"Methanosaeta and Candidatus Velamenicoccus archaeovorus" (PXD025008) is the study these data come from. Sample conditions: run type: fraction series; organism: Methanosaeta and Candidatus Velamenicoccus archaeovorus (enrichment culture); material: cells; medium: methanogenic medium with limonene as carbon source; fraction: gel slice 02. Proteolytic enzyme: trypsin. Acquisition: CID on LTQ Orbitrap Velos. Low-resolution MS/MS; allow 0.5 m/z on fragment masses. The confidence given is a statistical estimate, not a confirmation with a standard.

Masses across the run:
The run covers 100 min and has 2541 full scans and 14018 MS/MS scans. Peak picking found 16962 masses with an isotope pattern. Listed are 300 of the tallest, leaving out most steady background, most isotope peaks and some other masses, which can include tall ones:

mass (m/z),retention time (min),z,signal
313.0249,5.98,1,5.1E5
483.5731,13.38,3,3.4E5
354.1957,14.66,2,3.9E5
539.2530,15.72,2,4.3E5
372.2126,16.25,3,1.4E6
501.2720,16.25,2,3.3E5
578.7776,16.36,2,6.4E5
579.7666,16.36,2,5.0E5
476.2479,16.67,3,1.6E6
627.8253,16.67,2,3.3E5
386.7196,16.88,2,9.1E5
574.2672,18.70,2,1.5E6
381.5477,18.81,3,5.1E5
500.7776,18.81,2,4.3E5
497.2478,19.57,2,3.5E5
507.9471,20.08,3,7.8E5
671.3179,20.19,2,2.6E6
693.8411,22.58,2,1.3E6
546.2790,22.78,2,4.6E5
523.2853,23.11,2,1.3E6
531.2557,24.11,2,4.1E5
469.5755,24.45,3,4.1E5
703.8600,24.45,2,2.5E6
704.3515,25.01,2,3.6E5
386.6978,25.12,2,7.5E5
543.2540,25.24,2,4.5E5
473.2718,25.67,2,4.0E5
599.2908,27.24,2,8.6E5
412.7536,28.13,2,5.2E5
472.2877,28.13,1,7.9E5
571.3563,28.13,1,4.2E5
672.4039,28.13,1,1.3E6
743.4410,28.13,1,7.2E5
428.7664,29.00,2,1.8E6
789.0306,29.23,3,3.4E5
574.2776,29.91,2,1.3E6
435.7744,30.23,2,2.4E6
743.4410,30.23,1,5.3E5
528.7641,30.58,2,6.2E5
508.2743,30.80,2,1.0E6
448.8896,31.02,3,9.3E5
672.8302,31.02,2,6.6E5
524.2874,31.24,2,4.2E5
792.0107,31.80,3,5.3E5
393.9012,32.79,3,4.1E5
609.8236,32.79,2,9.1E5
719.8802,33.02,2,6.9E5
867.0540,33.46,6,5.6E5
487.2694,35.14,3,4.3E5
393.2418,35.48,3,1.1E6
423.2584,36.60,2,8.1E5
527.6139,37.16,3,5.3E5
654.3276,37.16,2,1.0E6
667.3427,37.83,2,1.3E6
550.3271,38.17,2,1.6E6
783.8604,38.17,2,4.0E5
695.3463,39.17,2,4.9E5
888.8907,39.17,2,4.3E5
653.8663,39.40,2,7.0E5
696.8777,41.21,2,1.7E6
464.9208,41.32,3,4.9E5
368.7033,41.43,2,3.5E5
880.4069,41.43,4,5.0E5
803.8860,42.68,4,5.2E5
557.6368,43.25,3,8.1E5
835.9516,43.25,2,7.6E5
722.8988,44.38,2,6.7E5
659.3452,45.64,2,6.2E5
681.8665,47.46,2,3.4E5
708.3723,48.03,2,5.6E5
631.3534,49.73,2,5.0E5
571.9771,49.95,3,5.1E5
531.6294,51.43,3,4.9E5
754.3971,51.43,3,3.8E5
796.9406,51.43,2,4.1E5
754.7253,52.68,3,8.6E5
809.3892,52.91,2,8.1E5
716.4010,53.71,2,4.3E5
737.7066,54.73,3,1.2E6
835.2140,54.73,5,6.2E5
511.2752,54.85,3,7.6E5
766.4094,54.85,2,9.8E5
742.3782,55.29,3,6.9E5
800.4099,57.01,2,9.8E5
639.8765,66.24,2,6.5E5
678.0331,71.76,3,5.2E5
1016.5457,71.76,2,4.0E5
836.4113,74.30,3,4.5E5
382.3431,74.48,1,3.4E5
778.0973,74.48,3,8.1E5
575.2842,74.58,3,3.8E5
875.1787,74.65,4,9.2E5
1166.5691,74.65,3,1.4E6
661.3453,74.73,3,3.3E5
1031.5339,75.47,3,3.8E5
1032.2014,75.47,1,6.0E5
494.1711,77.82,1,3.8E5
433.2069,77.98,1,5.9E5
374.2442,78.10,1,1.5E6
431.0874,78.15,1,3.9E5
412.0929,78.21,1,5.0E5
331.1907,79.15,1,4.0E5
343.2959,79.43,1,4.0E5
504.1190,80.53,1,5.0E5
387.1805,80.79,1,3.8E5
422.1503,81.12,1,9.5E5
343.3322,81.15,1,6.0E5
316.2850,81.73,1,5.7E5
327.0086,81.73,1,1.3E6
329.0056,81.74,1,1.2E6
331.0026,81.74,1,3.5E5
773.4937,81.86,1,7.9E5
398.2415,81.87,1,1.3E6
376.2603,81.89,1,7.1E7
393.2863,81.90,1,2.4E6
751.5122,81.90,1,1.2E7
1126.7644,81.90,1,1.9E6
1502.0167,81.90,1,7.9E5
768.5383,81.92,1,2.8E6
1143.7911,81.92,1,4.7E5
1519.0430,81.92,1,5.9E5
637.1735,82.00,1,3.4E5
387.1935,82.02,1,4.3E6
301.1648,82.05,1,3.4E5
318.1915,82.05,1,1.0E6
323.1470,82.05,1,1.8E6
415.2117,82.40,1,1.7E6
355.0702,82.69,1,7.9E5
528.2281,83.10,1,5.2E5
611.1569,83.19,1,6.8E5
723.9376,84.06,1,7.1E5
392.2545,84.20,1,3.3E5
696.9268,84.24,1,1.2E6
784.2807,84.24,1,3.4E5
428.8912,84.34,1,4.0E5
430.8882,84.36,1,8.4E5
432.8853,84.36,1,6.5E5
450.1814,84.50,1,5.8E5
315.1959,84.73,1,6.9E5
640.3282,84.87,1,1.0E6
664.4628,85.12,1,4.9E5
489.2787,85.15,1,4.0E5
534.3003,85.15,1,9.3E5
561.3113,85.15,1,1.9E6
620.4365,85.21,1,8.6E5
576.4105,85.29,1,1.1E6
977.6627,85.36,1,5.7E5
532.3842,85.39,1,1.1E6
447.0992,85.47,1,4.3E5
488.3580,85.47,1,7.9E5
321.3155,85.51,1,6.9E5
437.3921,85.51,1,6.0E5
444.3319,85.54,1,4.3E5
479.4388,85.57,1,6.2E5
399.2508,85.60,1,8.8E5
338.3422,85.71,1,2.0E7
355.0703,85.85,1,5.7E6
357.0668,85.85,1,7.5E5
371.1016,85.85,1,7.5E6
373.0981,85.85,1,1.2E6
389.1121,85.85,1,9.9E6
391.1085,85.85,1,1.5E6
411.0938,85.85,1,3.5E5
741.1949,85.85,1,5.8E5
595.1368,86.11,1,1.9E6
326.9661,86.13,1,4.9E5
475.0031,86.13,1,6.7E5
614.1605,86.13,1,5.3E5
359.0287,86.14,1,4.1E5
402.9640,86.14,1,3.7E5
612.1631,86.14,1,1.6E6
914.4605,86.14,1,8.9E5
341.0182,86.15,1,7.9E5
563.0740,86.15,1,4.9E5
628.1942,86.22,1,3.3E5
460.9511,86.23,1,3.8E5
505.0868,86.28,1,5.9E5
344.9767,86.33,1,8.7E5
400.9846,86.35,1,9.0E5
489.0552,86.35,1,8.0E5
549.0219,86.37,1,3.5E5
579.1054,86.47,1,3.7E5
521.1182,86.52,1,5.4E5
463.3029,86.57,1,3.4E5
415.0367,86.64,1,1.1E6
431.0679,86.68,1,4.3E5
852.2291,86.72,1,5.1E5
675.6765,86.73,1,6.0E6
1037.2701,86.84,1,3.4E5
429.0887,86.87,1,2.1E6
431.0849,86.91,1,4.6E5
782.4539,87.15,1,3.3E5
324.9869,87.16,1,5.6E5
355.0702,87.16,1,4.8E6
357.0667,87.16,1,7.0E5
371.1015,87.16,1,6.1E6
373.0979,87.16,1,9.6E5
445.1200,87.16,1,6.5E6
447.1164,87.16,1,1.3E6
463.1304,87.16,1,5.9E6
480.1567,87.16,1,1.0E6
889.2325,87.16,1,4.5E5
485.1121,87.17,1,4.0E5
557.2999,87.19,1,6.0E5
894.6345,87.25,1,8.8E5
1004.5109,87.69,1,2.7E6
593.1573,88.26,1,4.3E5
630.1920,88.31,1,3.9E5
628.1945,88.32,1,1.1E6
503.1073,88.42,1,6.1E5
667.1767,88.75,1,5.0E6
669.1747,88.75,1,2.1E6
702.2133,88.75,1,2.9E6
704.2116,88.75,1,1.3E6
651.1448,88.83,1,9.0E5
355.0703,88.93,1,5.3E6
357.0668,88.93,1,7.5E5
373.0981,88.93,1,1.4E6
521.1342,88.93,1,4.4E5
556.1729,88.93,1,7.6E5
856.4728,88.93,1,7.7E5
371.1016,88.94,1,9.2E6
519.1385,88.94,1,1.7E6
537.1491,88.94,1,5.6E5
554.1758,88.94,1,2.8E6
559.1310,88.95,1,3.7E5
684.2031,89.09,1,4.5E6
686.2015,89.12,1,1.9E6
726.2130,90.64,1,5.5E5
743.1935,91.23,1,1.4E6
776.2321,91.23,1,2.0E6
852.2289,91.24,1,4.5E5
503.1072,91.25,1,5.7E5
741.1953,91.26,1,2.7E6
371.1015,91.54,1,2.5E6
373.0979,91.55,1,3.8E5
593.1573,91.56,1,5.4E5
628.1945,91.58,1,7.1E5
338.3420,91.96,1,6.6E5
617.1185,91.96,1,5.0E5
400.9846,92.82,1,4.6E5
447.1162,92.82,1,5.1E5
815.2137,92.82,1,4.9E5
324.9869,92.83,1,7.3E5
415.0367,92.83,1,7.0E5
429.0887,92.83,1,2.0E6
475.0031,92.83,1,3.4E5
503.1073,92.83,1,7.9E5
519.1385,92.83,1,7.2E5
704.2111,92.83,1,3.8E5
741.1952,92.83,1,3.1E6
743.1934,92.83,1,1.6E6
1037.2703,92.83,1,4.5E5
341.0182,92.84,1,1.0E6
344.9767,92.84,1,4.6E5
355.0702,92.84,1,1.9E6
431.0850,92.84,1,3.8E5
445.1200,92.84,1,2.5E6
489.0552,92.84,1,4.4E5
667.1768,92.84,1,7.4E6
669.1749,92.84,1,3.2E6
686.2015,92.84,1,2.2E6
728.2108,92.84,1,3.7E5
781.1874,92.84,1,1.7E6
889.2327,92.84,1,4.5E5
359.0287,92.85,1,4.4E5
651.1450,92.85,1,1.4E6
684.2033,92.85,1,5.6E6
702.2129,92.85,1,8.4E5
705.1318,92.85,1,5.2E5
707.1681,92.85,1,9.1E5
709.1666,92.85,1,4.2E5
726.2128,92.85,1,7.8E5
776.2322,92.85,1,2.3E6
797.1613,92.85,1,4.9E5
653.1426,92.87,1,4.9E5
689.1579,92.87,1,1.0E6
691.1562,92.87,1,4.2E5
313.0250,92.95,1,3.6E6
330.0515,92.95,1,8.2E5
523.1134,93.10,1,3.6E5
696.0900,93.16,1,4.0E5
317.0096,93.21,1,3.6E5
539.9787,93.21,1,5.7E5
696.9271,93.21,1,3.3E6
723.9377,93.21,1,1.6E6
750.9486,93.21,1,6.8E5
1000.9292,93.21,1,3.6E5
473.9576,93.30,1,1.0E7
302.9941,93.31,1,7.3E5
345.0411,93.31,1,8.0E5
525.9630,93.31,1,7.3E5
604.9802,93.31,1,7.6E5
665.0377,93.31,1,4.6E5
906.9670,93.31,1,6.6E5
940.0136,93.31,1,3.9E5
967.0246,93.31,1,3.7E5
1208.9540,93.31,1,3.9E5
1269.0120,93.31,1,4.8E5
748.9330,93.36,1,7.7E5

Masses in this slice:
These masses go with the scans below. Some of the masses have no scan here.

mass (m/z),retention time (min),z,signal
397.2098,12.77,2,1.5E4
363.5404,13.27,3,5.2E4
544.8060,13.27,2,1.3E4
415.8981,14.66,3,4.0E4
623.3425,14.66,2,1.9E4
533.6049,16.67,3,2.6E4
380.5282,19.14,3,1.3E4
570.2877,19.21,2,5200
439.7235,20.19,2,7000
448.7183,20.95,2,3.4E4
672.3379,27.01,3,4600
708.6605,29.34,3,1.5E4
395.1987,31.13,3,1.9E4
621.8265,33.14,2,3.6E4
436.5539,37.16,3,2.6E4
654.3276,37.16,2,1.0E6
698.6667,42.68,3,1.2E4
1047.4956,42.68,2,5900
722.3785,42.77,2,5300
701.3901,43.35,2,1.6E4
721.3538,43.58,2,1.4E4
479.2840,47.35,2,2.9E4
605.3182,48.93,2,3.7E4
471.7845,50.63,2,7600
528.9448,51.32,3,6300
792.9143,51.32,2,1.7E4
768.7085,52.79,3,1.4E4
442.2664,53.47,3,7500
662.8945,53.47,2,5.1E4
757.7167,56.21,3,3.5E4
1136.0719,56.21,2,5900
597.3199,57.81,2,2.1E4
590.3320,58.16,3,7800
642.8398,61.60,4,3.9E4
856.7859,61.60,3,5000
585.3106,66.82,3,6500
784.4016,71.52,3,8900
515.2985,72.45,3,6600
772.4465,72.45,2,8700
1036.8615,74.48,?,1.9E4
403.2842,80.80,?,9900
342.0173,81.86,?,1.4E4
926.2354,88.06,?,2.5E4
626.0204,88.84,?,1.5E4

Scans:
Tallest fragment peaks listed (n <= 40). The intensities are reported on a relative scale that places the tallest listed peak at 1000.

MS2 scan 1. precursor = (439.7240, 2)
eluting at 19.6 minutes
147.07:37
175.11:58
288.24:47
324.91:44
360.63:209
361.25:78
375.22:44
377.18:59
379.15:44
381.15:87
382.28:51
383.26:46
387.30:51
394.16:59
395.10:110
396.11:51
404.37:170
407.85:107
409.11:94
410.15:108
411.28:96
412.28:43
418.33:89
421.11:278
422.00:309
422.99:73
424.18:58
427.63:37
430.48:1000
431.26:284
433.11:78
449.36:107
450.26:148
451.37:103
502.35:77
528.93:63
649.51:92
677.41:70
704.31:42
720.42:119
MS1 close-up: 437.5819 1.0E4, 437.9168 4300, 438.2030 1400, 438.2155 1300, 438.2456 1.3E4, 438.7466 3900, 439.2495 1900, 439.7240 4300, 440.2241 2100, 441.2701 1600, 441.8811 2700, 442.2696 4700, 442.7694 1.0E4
What it could be:
* ASAM(ox)DVIR (99%)
Marked peaks: 175.11 is y1, 288.24 is y2, 360.63 is y6²⁺, 377.18 is b4, 387.30 is y3, 404.37 is y7²⁺, 430.48 is parent-H2O²⁺, 502.35 is y4, 649.51 is y5, 704.31 is b7, 720.42 is y6

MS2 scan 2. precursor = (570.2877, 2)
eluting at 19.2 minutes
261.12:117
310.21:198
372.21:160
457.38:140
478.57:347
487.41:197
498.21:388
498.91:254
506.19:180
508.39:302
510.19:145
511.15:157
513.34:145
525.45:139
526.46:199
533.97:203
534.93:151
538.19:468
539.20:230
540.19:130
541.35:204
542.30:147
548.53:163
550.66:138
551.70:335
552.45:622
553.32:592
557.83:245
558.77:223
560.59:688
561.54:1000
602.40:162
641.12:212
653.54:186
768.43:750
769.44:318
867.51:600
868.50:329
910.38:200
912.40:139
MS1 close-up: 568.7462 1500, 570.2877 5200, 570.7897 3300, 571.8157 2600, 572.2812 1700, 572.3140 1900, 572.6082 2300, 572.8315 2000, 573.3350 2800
What it could be:
* SGKVDDSYIR (99%)
Marked peaks: 372.21 is b4, 487.41 is b5, 498.21 is y8²⁺, 538.19 is y4, 561.54 is parent-H2O²⁺, 602.40 is b6, 653.54 is y5, 768.43 is y6, 769.44 is y6 isotope, 867.51 is y7, 868.50 is y7 isotope

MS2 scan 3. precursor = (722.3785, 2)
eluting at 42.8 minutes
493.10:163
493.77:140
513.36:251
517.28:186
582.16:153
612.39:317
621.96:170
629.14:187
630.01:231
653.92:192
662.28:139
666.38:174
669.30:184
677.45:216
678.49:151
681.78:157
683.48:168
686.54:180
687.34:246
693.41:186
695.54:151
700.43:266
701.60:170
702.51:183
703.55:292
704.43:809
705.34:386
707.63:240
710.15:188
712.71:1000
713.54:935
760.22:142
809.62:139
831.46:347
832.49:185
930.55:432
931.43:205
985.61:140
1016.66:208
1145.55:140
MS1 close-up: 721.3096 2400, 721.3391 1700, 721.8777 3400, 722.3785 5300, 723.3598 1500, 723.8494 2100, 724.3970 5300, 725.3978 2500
What it could be:
* LSLQAVADGAGTDPK at M+1 (60%)
Marked peaks: 513.36 is b5, 517.28 is y5, 612.39 is b6, 621.96 is y13²⁺, 666.38 is b7-NH3, 683.48 is b7, 712.71 is parent-H2O²⁺, 831.46 is y9, 832.49 is y9 isotope, 930.55 is y10, 931.43 is y10 isotope

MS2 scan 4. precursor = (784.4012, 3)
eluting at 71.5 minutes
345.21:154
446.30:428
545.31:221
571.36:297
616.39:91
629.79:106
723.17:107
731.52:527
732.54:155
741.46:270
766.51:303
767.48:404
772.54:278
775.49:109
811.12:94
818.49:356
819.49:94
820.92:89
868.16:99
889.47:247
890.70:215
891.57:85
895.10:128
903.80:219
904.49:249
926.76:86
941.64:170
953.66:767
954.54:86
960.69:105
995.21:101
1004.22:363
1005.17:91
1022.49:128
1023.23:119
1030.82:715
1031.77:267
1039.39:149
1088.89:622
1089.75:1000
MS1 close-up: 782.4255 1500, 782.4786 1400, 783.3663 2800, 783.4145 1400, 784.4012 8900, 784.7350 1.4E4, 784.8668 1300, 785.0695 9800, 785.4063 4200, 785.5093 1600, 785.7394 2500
What it could be:
* AAM(ox)PALGLSLFSTDAASDAVTAVR (99%)
Marked peaks: 345.21 is y3, 446.30 is y4, 545.31 is y5, 571.36 is b6, 616.39 is y6, 731.52 is y7, 732.54 is y7 isotope, 741.46 is b8, 767.48 is b16²⁺, 811.12 is b17²⁺, 818.49 is y8, 819.49 is y8 isotope, 889.47 is y9, 895.10 is b19-H2O²⁺, 941.64 is b10, 953.66 is b20²⁺, 960.69 is y10, 995.21 is b21-H2O²⁺, 1004.22 is b21²⁺, 1030.82 is b22-H2O²⁺, 1088.89 is b23²⁺ or b11

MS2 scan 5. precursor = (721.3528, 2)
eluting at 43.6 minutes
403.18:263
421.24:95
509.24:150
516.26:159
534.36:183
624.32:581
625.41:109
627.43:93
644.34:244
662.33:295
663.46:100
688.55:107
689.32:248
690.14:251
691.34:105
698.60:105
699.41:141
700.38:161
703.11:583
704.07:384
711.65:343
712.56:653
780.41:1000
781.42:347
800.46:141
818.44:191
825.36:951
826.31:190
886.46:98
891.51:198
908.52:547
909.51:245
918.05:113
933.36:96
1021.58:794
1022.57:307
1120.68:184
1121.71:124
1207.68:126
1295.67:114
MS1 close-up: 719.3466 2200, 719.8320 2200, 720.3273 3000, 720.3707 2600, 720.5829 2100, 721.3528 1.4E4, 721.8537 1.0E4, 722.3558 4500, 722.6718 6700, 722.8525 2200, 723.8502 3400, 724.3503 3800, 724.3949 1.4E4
What it could be:
* M(ox)SSVLQGVDTNFK (99%)
Marked peaks: 403.18 is b4-H2O, 421.24 is b4, 509.24 is y4, 516.26 is b5-H2O, 534.36 is b5, 624.32 is y5, 625.41 is y5 isotope, 644.34 is b6-H2O, 662.33 is b6, 663.46 is b6 isotope, 712.56 is parent-H2O²⁺, 780.41 is y7, 781.42 is y7 isotope, 800.46 is b8-H2O, 818.44 is b8, 891.51 is y8-NH3, 908.52 is y8, 909.51 is y8 isotope, 933.36 is b9, 1021.58 is y9, 1022.57 is y9 isotope, 1120.68 is y10, 1121.71 is y10 isotope, 1207.68 is y11, 1295.67 is b12

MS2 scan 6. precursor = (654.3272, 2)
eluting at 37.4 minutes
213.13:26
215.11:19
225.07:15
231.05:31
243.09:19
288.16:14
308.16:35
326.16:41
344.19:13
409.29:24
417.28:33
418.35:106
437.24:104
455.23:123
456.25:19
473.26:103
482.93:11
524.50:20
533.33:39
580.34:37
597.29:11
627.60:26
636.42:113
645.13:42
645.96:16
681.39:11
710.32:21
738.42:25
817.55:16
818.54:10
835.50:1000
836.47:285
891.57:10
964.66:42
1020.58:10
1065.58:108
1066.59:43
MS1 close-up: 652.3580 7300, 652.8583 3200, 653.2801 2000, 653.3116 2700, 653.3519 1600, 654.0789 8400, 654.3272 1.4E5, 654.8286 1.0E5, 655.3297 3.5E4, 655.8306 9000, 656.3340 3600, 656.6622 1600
What it could be:
* EITEPGTYEIR (99%)
Marked peaks: 326.16 is b3-H2O, 344.19 is b3, 409.29 is y7-H2O²⁺, 417.28 is y3, 418.35 is y7²⁺, 455.23 is b4-H2O, 456.25 is b4-H2O isotope, 473.26 is b4, 524.50 is y9-H2O²⁺, 533.33 is y9²⁺, 580.34 is y4, 710.32 is b7-H2O, 738.42 is y6, 835.50 is y7, 836.47 is y7 isotope, 964.66 is y8, 1020.58 is b9, 1065.58 is y9, 1066.59 is y9 isotope

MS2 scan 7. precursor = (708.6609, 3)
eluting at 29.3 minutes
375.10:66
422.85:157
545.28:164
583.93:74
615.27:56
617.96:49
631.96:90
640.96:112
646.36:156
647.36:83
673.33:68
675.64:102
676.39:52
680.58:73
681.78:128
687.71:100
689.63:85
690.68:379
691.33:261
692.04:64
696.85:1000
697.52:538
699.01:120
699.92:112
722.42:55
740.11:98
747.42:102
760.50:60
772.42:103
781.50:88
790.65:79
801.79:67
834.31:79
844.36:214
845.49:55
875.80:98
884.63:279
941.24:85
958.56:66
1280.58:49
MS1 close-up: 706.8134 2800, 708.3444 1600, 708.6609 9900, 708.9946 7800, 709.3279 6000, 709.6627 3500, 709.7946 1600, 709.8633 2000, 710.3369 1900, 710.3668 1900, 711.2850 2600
What it could be:
* ENITM(ox)REEM(ox)NPTTGIAER (99%)
Marked peaks: 375.10 is y3, 422.85 is y8²⁺, 545.28 is y5, 583.93 is b9²⁺, 617.96 is y11²⁺, 631.96 is b10-H2O²⁺, 640.96 is b10²⁺, 646.36 is y6, 647.36 is y6 isotope, 673.33 is y12-H2O²⁺, 689.63 is b11²⁺, 740.11 is b12²⁺, 747.42 is y7, 760.50 is y13²⁺, 781.50 is b13-H2O²⁺, 790.65 is b13²⁺, 834.31 is y14²⁺, 844.36 is y8, 845.49 is y8 isotope, 884.63 is y15²⁺, 941.24 is y16²⁺, 958.56 is y9, 1280.58 is b10

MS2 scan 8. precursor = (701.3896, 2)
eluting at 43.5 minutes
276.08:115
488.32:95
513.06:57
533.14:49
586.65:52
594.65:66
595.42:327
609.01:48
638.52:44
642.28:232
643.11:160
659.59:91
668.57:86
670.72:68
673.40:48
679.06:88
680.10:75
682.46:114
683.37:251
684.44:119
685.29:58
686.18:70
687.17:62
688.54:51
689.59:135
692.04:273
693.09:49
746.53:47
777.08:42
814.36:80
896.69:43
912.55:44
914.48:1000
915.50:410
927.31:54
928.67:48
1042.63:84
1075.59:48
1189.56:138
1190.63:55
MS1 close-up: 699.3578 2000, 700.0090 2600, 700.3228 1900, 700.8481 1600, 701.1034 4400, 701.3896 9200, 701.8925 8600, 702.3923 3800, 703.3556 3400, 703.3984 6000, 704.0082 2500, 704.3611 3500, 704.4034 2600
What it could be:
* IVFQPANVTGEVK (90%)
Marked peaks: 488.32 is b4, 533.14 is y5, 595.42 is y11²⁺, 638.52 is b6-H2O, 746.53 is y7, 896.69 is y9-H2O, 914.48 is y9, 915.50 is y9 isotope, 1042.63 is y10, 1189.56 is y11, 1190.63 is y11 isotope

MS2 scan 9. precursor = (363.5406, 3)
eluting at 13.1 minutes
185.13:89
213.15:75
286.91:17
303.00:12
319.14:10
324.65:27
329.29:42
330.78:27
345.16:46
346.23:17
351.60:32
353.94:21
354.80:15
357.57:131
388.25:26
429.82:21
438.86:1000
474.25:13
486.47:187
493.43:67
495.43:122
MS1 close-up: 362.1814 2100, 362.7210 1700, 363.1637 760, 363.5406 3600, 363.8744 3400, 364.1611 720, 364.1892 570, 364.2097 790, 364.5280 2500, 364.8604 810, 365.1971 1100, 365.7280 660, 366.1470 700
What it could be:
* VLTDAAASGKR (95%)
Marked peaks: 185.13 is a2, 213.15 is b2, 357.57 is parent-H2O³⁺, 388.25 is y8²⁺, 429.82 is y9-H2O²⁺, 438.86 is y9²⁺, 486.47 is y10-H2O²⁺, 495.43 is y10²⁺

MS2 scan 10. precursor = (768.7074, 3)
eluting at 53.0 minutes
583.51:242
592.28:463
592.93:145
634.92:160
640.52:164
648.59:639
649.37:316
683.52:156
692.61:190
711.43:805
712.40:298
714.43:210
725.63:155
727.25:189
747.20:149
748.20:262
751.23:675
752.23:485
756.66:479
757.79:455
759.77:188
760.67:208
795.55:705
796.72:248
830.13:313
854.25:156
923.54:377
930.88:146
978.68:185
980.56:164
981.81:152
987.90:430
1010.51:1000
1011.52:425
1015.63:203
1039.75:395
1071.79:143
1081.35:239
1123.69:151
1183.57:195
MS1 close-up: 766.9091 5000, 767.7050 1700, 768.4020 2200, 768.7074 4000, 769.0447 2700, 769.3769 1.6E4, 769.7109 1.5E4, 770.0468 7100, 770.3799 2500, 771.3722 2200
What it could be: unknown

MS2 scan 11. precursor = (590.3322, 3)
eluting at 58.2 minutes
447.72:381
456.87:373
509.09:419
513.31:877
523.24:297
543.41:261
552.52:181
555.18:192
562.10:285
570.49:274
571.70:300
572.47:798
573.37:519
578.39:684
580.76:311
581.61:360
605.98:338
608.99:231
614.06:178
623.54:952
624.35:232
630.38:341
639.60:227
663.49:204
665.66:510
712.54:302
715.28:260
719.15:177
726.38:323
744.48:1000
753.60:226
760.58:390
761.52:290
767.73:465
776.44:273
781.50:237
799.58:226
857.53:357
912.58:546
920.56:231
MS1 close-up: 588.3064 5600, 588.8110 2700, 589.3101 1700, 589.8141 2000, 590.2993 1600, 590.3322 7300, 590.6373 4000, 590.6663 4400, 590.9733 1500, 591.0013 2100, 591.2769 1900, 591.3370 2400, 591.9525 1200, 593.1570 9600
What it could be:
* AREELISIINSPLDAK (99%)
Marked peaks: 456.87 is b8²⁺, 513.31 is b9²⁺, 543.41 is y5, 570.49 is b10²⁺, 614.06 is b11²⁺, 630.38 is y6, 712.54 is b6, 719.15 is b13²⁺, 744.48 is y7, 776.44 is b14²⁺, 781.50 is b7-H2O, 799.58 is b7, 857.53 is y8, 912.58 is b8

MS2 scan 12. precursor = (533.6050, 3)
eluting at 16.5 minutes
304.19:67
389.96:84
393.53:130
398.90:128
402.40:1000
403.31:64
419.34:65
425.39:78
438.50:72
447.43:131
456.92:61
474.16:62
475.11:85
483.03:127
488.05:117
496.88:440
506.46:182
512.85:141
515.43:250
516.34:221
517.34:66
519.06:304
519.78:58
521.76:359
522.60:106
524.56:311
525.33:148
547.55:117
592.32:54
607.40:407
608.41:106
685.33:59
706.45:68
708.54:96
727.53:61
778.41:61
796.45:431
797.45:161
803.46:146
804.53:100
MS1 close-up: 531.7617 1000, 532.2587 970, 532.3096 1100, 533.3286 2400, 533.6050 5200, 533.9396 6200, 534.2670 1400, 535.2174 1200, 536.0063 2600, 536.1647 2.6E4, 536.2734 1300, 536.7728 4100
What it could be:
* LVHESETPVTSSGQK (90%)
Marked peaks: 304.19 is y6²⁺, 389.96 is b7-H2O²⁺, 398.90 is b7²⁺, 402.40 is y8²⁺, 419.34 is y4, 447.43 is b8²⁺, 488.05 is b9-H2O²⁺, 496.88 is b9²⁺, 506.46 is y5, 547.55 is b10²⁺, 607.40 is y6, 608.41 is y6 isotope, 706.45 is y7, 778.41 is b7-H2O, 796.45 is b7, 797.45 is b7 isotope, 803.46 is y8

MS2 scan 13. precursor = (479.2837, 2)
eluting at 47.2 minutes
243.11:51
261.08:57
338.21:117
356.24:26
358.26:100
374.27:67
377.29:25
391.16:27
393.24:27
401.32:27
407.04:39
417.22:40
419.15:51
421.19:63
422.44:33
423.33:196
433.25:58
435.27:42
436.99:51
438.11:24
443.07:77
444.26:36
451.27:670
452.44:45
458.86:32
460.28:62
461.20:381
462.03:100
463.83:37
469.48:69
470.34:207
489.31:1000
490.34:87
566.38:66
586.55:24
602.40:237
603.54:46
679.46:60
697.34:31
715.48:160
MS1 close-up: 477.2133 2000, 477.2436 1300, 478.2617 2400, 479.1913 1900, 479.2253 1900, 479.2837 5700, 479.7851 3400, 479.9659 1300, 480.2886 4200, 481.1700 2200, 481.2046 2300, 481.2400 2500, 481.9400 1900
What it could be:
* ELLIDINK (99%)
Marked peaks: 338.21 is b3-H2O, 358.26 is y6²⁺, 374.27 is y3, 451.27 is b4-H2O, 452.44 is b4-H2O isotope, 469.48 is b4, 470.34 is parent-H2O²⁺, 489.31 is y4, 490.34 is y4 isotope, 566.38 is b5-H2O, 602.40 is y5, 603.54 is y5 isotope, 679.46 is b6-H2O, 715.48 is y6

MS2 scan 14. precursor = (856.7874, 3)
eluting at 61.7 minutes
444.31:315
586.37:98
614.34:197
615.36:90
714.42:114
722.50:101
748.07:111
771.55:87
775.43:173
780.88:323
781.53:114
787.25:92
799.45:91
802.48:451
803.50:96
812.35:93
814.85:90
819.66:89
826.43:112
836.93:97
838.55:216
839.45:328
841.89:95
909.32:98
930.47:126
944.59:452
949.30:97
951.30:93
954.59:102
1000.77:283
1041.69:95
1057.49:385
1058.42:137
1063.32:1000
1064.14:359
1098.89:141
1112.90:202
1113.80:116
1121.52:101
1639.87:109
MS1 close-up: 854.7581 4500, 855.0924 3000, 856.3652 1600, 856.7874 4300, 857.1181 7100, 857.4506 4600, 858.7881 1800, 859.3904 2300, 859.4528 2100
What it could be:
* LDVQLIADKEADDLVKGGEDVPTK (90%)
Marked peaks: 444.31 is y4, 722.50 is y14²⁺, 748.07 is y21³⁺, 780.88 is y22³⁺, 787.25 is y15²⁺, 802.48 is y8, 803.50 is y8 isotope, 930.47 is y9, 1000.77 is y19²⁺, 1057.49 is y20²⁺, 1063.32 is b20²⁺, 1112.90 is b21²⁺, 1121.52 is y21²⁺

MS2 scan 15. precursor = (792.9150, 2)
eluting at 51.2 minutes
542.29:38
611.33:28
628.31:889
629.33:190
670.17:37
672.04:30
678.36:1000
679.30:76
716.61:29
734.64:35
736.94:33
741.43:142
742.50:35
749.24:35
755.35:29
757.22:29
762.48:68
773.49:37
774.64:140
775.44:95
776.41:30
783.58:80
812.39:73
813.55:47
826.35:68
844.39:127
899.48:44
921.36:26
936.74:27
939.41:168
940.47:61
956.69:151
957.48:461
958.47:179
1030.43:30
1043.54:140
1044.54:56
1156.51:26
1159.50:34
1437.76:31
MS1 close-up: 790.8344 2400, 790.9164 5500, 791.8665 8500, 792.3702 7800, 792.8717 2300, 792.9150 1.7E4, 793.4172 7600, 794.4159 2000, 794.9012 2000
What it could be:
* IEADLSGSAIPELNR (99%)
Marked peaks: 542.29 is b5, 628.31 is y5, 629.33 is b6, 672.04 is y13²⁺, 741.43 is y6, 742.50 is y6 isotope, 755.35 is b8-H2O, 773.49 is b8, 783.58 is parent-H2O²⁺, 812.39 is y7, 813.55 is y7 isotope, 826.35 is b9-H2O, 844.39 is b9, 899.48 is y8, 939.41 is b10-H2O or y9-NH3, 956.69 is y9, 957.48 is b10, 958.47 is b10 isotope, 1043.54 is y10, 1044.54 is y10 isotope, 1156.51 is y11

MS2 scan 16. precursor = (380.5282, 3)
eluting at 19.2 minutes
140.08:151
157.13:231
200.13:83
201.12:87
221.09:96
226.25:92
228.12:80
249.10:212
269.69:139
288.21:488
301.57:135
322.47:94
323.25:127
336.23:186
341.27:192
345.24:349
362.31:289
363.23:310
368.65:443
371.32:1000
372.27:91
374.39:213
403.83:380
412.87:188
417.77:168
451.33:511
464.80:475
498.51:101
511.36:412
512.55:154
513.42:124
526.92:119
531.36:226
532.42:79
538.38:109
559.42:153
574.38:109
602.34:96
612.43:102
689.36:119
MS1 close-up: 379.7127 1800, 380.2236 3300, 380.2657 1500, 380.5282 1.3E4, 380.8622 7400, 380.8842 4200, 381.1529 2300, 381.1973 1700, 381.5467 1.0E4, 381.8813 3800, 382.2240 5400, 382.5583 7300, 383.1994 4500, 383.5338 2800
Same neutral mass as scan 2, at another charge and at about the same time. Recurring here: that scan's b6, y4 and y8²⁺.
What it could be:
* SGKVDDSYIR (99%)
Marked peaks: 157.13 is y1-H2O, 226.25 is y3²⁺, 269.69 is y4²⁺, 288.21 is y2, 301.57 is b6²⁺, 336.23 is b7-H2O²⁺, 345.24 is b7²⁺, 417.77 is b8-H2O²⁺, 451.33 is y3, 498.51 is y8²⁺, 526.92 is y9²⁺, 538.38 is y4, 602.34 is b6, 689.36 is b7

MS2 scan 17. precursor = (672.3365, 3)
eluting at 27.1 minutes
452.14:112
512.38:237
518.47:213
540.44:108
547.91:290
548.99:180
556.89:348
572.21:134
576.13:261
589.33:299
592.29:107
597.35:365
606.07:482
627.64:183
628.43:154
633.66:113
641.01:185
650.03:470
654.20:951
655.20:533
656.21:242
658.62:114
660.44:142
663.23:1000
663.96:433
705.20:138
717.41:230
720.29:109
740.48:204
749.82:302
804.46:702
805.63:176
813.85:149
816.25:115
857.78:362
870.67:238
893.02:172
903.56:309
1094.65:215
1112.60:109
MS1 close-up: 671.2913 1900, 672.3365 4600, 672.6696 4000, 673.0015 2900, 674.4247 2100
What it could be:
* ETAPAKEQDAAVSQAEIEK (99%)
Marked peaks: 512.38 is b10-H2O²⁺, 518.47 is y4, 547.91 is b11-H2O²⁺, 556.89 is b11²⁺, 589.33 is y5, 597.35 is b12-H2O²⁺, 641.01 is b13-H2O²⁺, 650.03 is b13²⁺, 717.41 is y6, 740.48 is b15-H2O²⁺, 749.82 is b15²⁺, 804.46 is y7, 805.63 is y7 isotope, 813.85 is b16²⁺, 857.78 is y16²⁺, 870.67 is b17²⁺, 893.02 is y17²⁺, 903.56 is y8, 1112.60 is b11

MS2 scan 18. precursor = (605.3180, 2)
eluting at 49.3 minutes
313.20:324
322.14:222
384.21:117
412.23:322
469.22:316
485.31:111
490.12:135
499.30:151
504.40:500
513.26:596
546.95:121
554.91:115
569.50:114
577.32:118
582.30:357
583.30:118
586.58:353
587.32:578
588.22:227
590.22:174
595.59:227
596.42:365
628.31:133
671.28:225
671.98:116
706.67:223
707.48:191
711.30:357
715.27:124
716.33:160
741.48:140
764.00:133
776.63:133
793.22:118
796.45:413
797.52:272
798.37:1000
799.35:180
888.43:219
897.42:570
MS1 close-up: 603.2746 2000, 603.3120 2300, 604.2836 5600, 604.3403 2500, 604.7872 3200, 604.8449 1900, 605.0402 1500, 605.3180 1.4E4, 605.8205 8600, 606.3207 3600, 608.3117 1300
What it could be:
* ALQVSELM(ox)FR (99%)
Marked peaks: 313.20 is b3, 322.14 is y2, 384.21 is a4, 412.23 is b4, 469.22 is y3, 499.30 is b5, 513.26 is y8²⁺, 582.30 is y4, 583.30 is y4 isotope, 596.42 is parent-H2O²⁺, 628.31 is b6, 711.30 is y5, 741.48 is b7, 798.37 is y6, 799.35 is y6 isotope, 888.43 is b8, 897.42 is y7

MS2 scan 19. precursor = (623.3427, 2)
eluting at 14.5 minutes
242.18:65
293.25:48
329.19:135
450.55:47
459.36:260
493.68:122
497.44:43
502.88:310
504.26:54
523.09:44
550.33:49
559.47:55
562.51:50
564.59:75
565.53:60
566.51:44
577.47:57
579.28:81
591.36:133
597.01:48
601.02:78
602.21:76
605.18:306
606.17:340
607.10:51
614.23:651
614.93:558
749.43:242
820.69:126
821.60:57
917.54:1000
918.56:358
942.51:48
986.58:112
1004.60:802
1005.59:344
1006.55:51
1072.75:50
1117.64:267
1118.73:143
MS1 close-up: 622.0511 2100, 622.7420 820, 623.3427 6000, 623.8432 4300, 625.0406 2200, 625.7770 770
What it could be:
* KLSPAGTSTVER (99%)
Marked peaks: 242.18 is b2, 329.19 is b3, 459.36 is y9²⁺, 497.44 is b5, 502.88 is y10²⁺, 504.26 is y4, 550.33 is y11-H2O²⁺, 559.47 is y11²⁺, 591.36 is y5, 614.23 is parent-H2O²⁺, 749.43 is y7, 917.54 is y9, 918.56 is y9 isotope, 942.51 is b10, 986.58 is y10-H2O, 1004.60 is y10, 1005.59 is y10 isotope, 1117.64 is y11, 1118.73 is y11 isotope

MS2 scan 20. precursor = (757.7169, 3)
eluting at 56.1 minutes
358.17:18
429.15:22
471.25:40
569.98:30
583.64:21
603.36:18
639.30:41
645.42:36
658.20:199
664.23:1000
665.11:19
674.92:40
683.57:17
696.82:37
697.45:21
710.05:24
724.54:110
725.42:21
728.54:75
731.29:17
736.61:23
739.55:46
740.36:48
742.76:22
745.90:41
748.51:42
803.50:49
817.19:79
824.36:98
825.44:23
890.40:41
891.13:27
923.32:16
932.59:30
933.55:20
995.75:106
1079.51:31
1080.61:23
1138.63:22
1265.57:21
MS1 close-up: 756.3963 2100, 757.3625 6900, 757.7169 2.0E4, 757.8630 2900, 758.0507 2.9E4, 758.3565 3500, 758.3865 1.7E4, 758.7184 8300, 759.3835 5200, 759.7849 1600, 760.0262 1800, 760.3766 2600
What it could be:
* (pyro)-QAVPLM(ox)ITERPLVGTDM(ox)EQK (99%)
Marked peaks: 569.98 is b10²⁺, 639.30 is b6, 645.42 is y11²⁺, 658.20 is y17-H2O³⁺, 664.23 is y17³⁺, 674.92 is b12²⁺, 710.05 is y12²⁺, 724.54 is b13²⁺, 803.50 is b15²⁺, 817.19 is y14²⁺, 824.36 is y7, 825.44 is y7 isotope, 890.40 is y15²⁺, 923.32 is y8, 995.75 is y17²⁺, 1138.63 is b10

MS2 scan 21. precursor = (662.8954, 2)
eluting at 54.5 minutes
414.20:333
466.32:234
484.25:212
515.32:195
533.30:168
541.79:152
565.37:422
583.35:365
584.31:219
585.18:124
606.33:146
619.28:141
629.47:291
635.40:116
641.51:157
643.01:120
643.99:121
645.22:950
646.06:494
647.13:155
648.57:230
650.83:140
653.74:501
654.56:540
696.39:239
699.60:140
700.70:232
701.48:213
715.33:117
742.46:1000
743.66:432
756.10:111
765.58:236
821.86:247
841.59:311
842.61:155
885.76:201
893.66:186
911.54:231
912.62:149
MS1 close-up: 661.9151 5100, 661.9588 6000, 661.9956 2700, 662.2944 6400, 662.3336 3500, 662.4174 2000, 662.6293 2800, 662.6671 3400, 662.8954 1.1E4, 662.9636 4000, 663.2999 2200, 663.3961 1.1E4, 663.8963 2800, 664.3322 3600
What it could be:
* EIQLVINTPIGK (99%)
Marked peaks: 414.20 is y4, 466.32 is b4-H2O, 484.25 is b4, 515.32 is y5, 541.79 is y10²⁺, 565.37 is b5-H2O, 583.35 is b5, 629.47 is y6, 653.74 is parent-H2O²⁺, 696.39 is b6, 742.46 is y7, 841.59 is y8, 842.61 is y8 isotope, 911.54 is b8, 912.62 is b8 isotope

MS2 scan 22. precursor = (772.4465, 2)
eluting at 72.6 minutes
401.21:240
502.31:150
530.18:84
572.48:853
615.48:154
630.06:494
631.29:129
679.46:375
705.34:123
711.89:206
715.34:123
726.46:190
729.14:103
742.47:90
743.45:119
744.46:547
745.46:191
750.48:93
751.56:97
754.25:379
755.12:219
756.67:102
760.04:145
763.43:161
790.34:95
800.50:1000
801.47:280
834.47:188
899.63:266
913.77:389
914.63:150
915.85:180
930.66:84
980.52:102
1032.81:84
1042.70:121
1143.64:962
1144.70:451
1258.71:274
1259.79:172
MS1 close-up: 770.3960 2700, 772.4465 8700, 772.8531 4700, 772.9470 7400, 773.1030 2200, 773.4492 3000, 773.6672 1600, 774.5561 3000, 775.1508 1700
What it could be:
* SVVDPFVGQLTILR (99%)
Marked peaks: 401.21 is b4 or y3, 502.31 is y4, 572.48 is y10²⁺, 615.48 is y5, 630.06 is y11²⁺, 679.46 is y12²⁺, 726.46 is b7-H2O or y6-NH3, 729.14 is y13²⁺, 743.45 is y6, 744.46 is b7, 745.46 is b7 isotope, 763.43 is parent-H2O²⁺, 800.50 is y7, 899.63 is y8, 1042.70 is b10, 1143.64 is y10 or b11, 1258.71 is y11, 1259.79 is y11 isotope

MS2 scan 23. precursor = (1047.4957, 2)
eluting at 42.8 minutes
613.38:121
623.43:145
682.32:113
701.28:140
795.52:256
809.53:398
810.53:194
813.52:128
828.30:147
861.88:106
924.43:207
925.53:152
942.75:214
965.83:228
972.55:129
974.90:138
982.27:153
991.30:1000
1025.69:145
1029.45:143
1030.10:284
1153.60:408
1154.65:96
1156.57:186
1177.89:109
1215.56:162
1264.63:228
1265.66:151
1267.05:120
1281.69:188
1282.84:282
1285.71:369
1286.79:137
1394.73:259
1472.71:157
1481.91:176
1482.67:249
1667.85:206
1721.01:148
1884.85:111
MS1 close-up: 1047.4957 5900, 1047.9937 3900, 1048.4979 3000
What it could be:
* IPSEGESIQTQDGEFTVEK (99%)
Marked peaks: 613.38 is b6, 623.43 is y5, 682.32 is b7-H2O, 795.52 is b8-H2O, 809.53 is y7, 810.53 is y7 isotope, 813.52 is b8, 924.43 is y8, 925.53 is y8 isotope, 942.75 is y17²⁺, 982.27 is y18-H2O²⁺, 991.30 is y18²⁺, 1153.60 is y10, 1154.65 is y10 isotope, 1264.63 is y11-NH3, 1265.66 is y11-NH3 isotope, 1281.69 is y11, 1285.71 is b12, 1286.79 is b12 isotope, 1394.73 is y12, 1481.91 is y13, 1667.85 is y15

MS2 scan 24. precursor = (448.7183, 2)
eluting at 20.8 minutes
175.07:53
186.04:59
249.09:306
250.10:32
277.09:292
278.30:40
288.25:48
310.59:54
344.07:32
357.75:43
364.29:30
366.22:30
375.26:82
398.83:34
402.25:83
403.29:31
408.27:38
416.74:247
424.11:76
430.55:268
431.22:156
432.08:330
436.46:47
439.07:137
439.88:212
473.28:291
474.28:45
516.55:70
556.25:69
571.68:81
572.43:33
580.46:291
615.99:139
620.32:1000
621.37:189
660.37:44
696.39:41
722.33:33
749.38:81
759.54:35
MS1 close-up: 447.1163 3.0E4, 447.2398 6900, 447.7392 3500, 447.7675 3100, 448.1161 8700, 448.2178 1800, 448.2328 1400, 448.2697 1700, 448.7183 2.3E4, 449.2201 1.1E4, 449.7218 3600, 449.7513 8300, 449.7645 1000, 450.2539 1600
What it could be:
* FEM(ox)ANIR (99%)
Marked peaks: 175.07 is y1, 249.09 is a2, 277.09 is b2, 288.25 is y2, 375.26 is y6²⁺, 402.25 is y3, 403.29 is y3 isotope, 424.11 is b3, 439.88 is parent-H2O²⁺, 473.28 is y4, 474.28 is y4 isotope, 620.32 is y5, 621.37 is y5 isotope, 722.33 is b6, 749.38 is y6

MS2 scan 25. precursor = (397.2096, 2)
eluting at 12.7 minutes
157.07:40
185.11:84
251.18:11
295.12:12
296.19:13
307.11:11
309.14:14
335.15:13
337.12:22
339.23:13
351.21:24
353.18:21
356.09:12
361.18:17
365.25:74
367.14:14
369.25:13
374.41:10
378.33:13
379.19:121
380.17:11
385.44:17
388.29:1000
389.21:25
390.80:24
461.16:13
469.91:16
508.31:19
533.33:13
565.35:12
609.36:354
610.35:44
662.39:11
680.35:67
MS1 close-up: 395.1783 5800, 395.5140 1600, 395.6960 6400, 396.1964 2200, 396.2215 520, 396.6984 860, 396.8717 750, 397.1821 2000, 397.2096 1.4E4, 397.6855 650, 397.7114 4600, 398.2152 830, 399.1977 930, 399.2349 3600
What it could be:
* IATDM(ox)VK (90%)
Marked peaks: 157.07 is a2, 185.11 is b2, 388.29 is parent-H2O²⁺, 609.36 is y5, 610.35 is y5 isotope, 680.35 is y6

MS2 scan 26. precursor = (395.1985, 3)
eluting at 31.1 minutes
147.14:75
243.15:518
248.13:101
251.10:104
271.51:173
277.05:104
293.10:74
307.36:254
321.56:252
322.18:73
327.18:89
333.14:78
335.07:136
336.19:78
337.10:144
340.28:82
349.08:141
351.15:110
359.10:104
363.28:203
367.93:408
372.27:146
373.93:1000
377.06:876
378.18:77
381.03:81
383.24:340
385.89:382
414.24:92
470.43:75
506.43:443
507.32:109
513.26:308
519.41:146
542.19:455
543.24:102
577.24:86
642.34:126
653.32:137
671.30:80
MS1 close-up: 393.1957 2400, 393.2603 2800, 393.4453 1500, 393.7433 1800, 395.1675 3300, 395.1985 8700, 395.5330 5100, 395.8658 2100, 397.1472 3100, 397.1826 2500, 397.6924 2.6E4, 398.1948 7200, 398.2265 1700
What it could be:
* LHYVEM(ox)FTK (99%)
Marked peaks: 147.14 is y1, 248.13 is y2, 251.10 is b2, 271.51 is y4²⁺, 321.56 is b5²⁺, 385.89 is y6²⁺, 414.24 is b3, 513.26 is b4, 519.41 is b8²⁺, 542.19 is y4, 543.24 is y4 isotope, 642.34 is b5, 671.30 is y5

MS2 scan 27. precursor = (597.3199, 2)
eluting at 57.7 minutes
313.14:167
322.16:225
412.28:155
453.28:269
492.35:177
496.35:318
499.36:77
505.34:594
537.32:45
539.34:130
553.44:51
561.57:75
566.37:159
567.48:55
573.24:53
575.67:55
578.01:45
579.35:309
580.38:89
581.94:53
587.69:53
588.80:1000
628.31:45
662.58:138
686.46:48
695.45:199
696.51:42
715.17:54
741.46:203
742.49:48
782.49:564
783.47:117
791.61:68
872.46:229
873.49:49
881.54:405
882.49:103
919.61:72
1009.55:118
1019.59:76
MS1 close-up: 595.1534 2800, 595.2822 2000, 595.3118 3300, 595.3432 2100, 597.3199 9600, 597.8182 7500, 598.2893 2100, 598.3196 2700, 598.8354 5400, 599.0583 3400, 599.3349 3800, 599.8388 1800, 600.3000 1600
Compared with scan 18, this peptide measures about 16.00 Da lighter. Shared peaks include that scan's b3, b4, b5, b6, b7 and y2. Moved by the same mass: scan 18's b8 to 872.46, y3 to 453.28, y4 to 566.37, y5 to 695.45, y6 to 782.49.
What it could be:
* ALQVSELMFR (99%)
Marked peaks: 313.14 is b3, 322.16 is y2, 412.28 is b4, 453.28 is y3, 496.35 is y8-H2O²⁺, 499.36 is b5, 505.34 is y8²⁺, 566.37 is y4, 567.48 is y4 isotope, 588.80 is parent-H2O²⁺, 628.31 is b6, 695.45 is y5, 696.51 is y5 isotope, 741.46 is b7, 742.49 is b7 isotope, 782.49 is y6, 783.47 is y6 isotope, 872.46 is b8, 873.49 is b8 isotope, 881.54 is y7, 882.49 is y7 isotope, 1009.55 is y8, 1019.59 is b9

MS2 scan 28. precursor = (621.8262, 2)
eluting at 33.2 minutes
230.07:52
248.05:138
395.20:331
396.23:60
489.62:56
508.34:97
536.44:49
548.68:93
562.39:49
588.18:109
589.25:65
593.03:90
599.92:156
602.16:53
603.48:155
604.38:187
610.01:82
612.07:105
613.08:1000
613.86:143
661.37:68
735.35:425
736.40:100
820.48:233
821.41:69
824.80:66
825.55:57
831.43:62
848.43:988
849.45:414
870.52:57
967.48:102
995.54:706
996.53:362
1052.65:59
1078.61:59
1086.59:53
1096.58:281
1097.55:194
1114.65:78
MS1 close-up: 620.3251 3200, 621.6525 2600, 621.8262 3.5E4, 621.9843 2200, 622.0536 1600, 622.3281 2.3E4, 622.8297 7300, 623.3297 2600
What it could be:
* RSENTFIFTK (99%)
Marked peaks: 230.07 is y2-H2O, 248.05 is y2, 395.20 is y3, 396.23 is y3 isotope, 508.34 is y4, 548.68 is b9²⁺, 588.18 is b5, 613.08 is parent-H2O²⁺, 735.35 is b6, 736.40 is b6 isotope, 820.48 is a7, 831.43 is b7-NH3, 848.43 is b7, 849.45 is b7 isotope, 870.52 is y7, 967.48 is a8, 995.54 is b8, 996.53 is b8 isotope, 1078.61 is b9-H2O, 1086.59 is y9, 1096.58 is b9, 1097.55 is b9 isotope

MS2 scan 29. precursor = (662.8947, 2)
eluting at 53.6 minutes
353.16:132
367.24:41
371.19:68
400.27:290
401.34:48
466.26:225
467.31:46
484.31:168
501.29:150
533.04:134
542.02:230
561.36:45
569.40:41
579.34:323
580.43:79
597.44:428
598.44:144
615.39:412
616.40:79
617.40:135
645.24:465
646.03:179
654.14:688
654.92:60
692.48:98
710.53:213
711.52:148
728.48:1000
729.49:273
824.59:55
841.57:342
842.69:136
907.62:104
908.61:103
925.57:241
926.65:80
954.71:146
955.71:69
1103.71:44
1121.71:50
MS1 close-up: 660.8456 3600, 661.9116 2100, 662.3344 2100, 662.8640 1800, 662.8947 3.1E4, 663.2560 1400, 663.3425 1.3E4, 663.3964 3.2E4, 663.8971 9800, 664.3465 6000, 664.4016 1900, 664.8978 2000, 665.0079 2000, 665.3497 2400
What it could be:
* EIQLIINTPVGK (99%)
Marked peaks: 353.16 is b3-H2O, 371.19 is b3, 400.27 is y4, 401.34 is y4 isotope, 466.26 is b4-H2O, 484.31 is b4, 501.29 is y5, 533.04 is y10-H2O²⁺, 542.02 is y10²⁺, 569.40 is a5, 579.34 is b5-H2O, 597.44 is b5, 598.44 is b5 isotope, 615.39 is y6, 616.40 is y6 isotope, 654.14 is parent-H2O²⁺, 692.48 is b6-H2O, 710.53 is b6, 728.48 is y7, 729.49 is y7 isotope, 841.57 is y8, 842.69 is y8 isotope, 907.62 is b8-H2O, 925.57 is b8, 926.65 is b8 isotope, 954.71 is y9, 955.71 is y9 isotope, 1103.71 is b10-H2O, 1121.71 is b10

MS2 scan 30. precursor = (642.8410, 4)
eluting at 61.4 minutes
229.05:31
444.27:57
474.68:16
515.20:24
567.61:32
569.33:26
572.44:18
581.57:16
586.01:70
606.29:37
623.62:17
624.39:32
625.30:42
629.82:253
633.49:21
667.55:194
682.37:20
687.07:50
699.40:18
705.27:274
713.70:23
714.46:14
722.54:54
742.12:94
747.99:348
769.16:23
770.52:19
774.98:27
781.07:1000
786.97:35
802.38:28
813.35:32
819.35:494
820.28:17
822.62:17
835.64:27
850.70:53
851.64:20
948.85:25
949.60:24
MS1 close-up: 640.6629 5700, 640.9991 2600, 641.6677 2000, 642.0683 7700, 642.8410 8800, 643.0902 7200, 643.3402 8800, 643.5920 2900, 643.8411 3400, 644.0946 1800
Same neutral mass as scan 14, at another charge and at about the same time. Shared peaks include that scan's y4, y8, y14²⁺, y15²⁺, y21³⁺ and y22³⁺.
What it could be:
* LDVQLIADKEADDLVKGGEDVPTK (99%)
Marked peaks: 229.05 is b2, 444.27 is y4, 569.33 is b5, 629.82 is y12²⁺ or y18³⁺, 667.55 is y19³⁺, 682.37 is b6, 687.07 is y13²⁺, 722.54 is y14²⁺, 747.99 is y21³⁺, 781.07 is y22³⁺, 786.97 is y15²⁺, 802.38 is y8, 819.35 is y23³⁺

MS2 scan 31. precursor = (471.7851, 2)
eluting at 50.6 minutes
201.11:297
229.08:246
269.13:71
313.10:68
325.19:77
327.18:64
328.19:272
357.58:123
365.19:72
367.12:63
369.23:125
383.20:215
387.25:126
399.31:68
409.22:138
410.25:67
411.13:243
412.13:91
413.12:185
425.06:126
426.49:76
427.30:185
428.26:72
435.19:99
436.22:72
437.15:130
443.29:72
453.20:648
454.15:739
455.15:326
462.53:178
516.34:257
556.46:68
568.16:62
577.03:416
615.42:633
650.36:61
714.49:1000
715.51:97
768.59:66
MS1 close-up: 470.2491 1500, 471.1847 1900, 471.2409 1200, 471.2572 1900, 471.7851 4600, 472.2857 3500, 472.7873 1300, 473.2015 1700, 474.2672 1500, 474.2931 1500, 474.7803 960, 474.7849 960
What it could be:
* DIVVEVLR (99%)
Marked peaks: 201.11 is a2, 229.08 is b2, 328.19 is b3, 369.23 is y3-H2O, 387.25 is y3, 399.31 is a4, 409.22 is b4-H2O, 427.30 is b4, 428.26 is b4 isotope, 516.34 is y4, 556.46 is b5, 615.42 is y5, 714.49 is y6, 715.51 is y6 isotope, 768.59 is b7

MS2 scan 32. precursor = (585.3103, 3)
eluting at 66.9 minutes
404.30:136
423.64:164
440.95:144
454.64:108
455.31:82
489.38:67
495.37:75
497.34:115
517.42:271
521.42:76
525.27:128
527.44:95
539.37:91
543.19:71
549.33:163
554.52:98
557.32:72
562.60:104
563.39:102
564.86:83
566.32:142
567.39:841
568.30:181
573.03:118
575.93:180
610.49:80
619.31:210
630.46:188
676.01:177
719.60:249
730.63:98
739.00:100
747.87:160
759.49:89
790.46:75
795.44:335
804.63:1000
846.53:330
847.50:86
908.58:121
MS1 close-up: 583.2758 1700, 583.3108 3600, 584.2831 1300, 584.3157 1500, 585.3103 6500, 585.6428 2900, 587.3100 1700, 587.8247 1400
What it could be:
* SGKTEEYISELISGIK (99%)
Marked peaks: 404.30 is y4, 489.38 is b9-H2O²⁺, 517.42 is y5, 610.49 is b11-H2O²⁺, 619.31 is b11²⁺, 630.46 is y6, 676.01 is b12²⁺, 719.60 is b13²⁺, 739.00 is b14-H2O²⁺, 747.87 is b14²⁺, 759.49 is y7, 795.44 is b7, 804.63 is b15²⁺, 846.53 is y8, 847.50 is y8 isotope, 908.58 is b8

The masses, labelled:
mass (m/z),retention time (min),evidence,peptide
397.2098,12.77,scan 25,IATDM(ox)VK
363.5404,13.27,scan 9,VLTDAAASGKR
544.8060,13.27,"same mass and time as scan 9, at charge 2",VLTDAAASGKR
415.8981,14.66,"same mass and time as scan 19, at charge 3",KLSPAGTSTVER
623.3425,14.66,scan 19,KLSPAGTSTVER
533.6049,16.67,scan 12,LVHESETPVTSSGQK
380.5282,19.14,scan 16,SGKVDDSYIR
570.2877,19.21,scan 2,SGKVDDSYIR
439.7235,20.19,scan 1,ASAM(ox)DVIR
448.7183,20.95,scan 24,FEM(ox)ANIR
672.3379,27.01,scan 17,ETAPAKEQDAAVSQAEIEK
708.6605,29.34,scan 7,ENITM(ox)REEM(ox)NPTTGIAER
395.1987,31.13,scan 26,LHYVEM(ox)FTK
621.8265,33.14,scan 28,RSENTFIFTK
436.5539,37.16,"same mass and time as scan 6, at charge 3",EITEPGTYEIR
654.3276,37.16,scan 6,EITEPGTYEIR
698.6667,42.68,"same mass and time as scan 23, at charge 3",IPSEGESIQTQDGEFTVEK
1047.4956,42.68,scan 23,IPSEGESIQTQDGEFTVEK
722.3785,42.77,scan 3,LSLQAVADGAGTDPK at M+1 (uncertain)
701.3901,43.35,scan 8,IVFQPANVTGEVK
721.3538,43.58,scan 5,M(ox)SSVLQGVDTNFK
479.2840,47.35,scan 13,ELLIDINK
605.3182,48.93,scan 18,ALQVSELM(ox)FR
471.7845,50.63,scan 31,DIVVEVLR
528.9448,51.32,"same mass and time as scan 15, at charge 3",IEADLSGSAIPELNR
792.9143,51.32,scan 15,IEADLSGSAIPELNR
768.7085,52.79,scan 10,no label
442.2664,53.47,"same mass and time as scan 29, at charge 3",EIQLIINTPVGK
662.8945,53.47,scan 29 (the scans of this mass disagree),EIQLIINTPVGK
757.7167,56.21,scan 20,(pyro)-QAVPLM(ox)ITERPLVGTDM(ox)EQK
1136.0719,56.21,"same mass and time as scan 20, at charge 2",(pyro)-QAVPLM(ox)ITERPLVGTDM(ox)EQK
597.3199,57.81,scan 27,ALQVSELMFR
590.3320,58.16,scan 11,AREELISIINSPLDAK
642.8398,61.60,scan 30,LDVQLIADKEADDLVKGGEDVPTK
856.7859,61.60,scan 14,LDVQLIADKEADDLVKGGEDVPTK
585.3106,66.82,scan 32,SGKTEEYISELISGIK
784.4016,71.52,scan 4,AAM(ox)PALGLSLFSTDAASDAVTAVR
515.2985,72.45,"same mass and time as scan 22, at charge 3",SVVDPFVGQLTILR
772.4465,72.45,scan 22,SVVDPFVGQLTILR
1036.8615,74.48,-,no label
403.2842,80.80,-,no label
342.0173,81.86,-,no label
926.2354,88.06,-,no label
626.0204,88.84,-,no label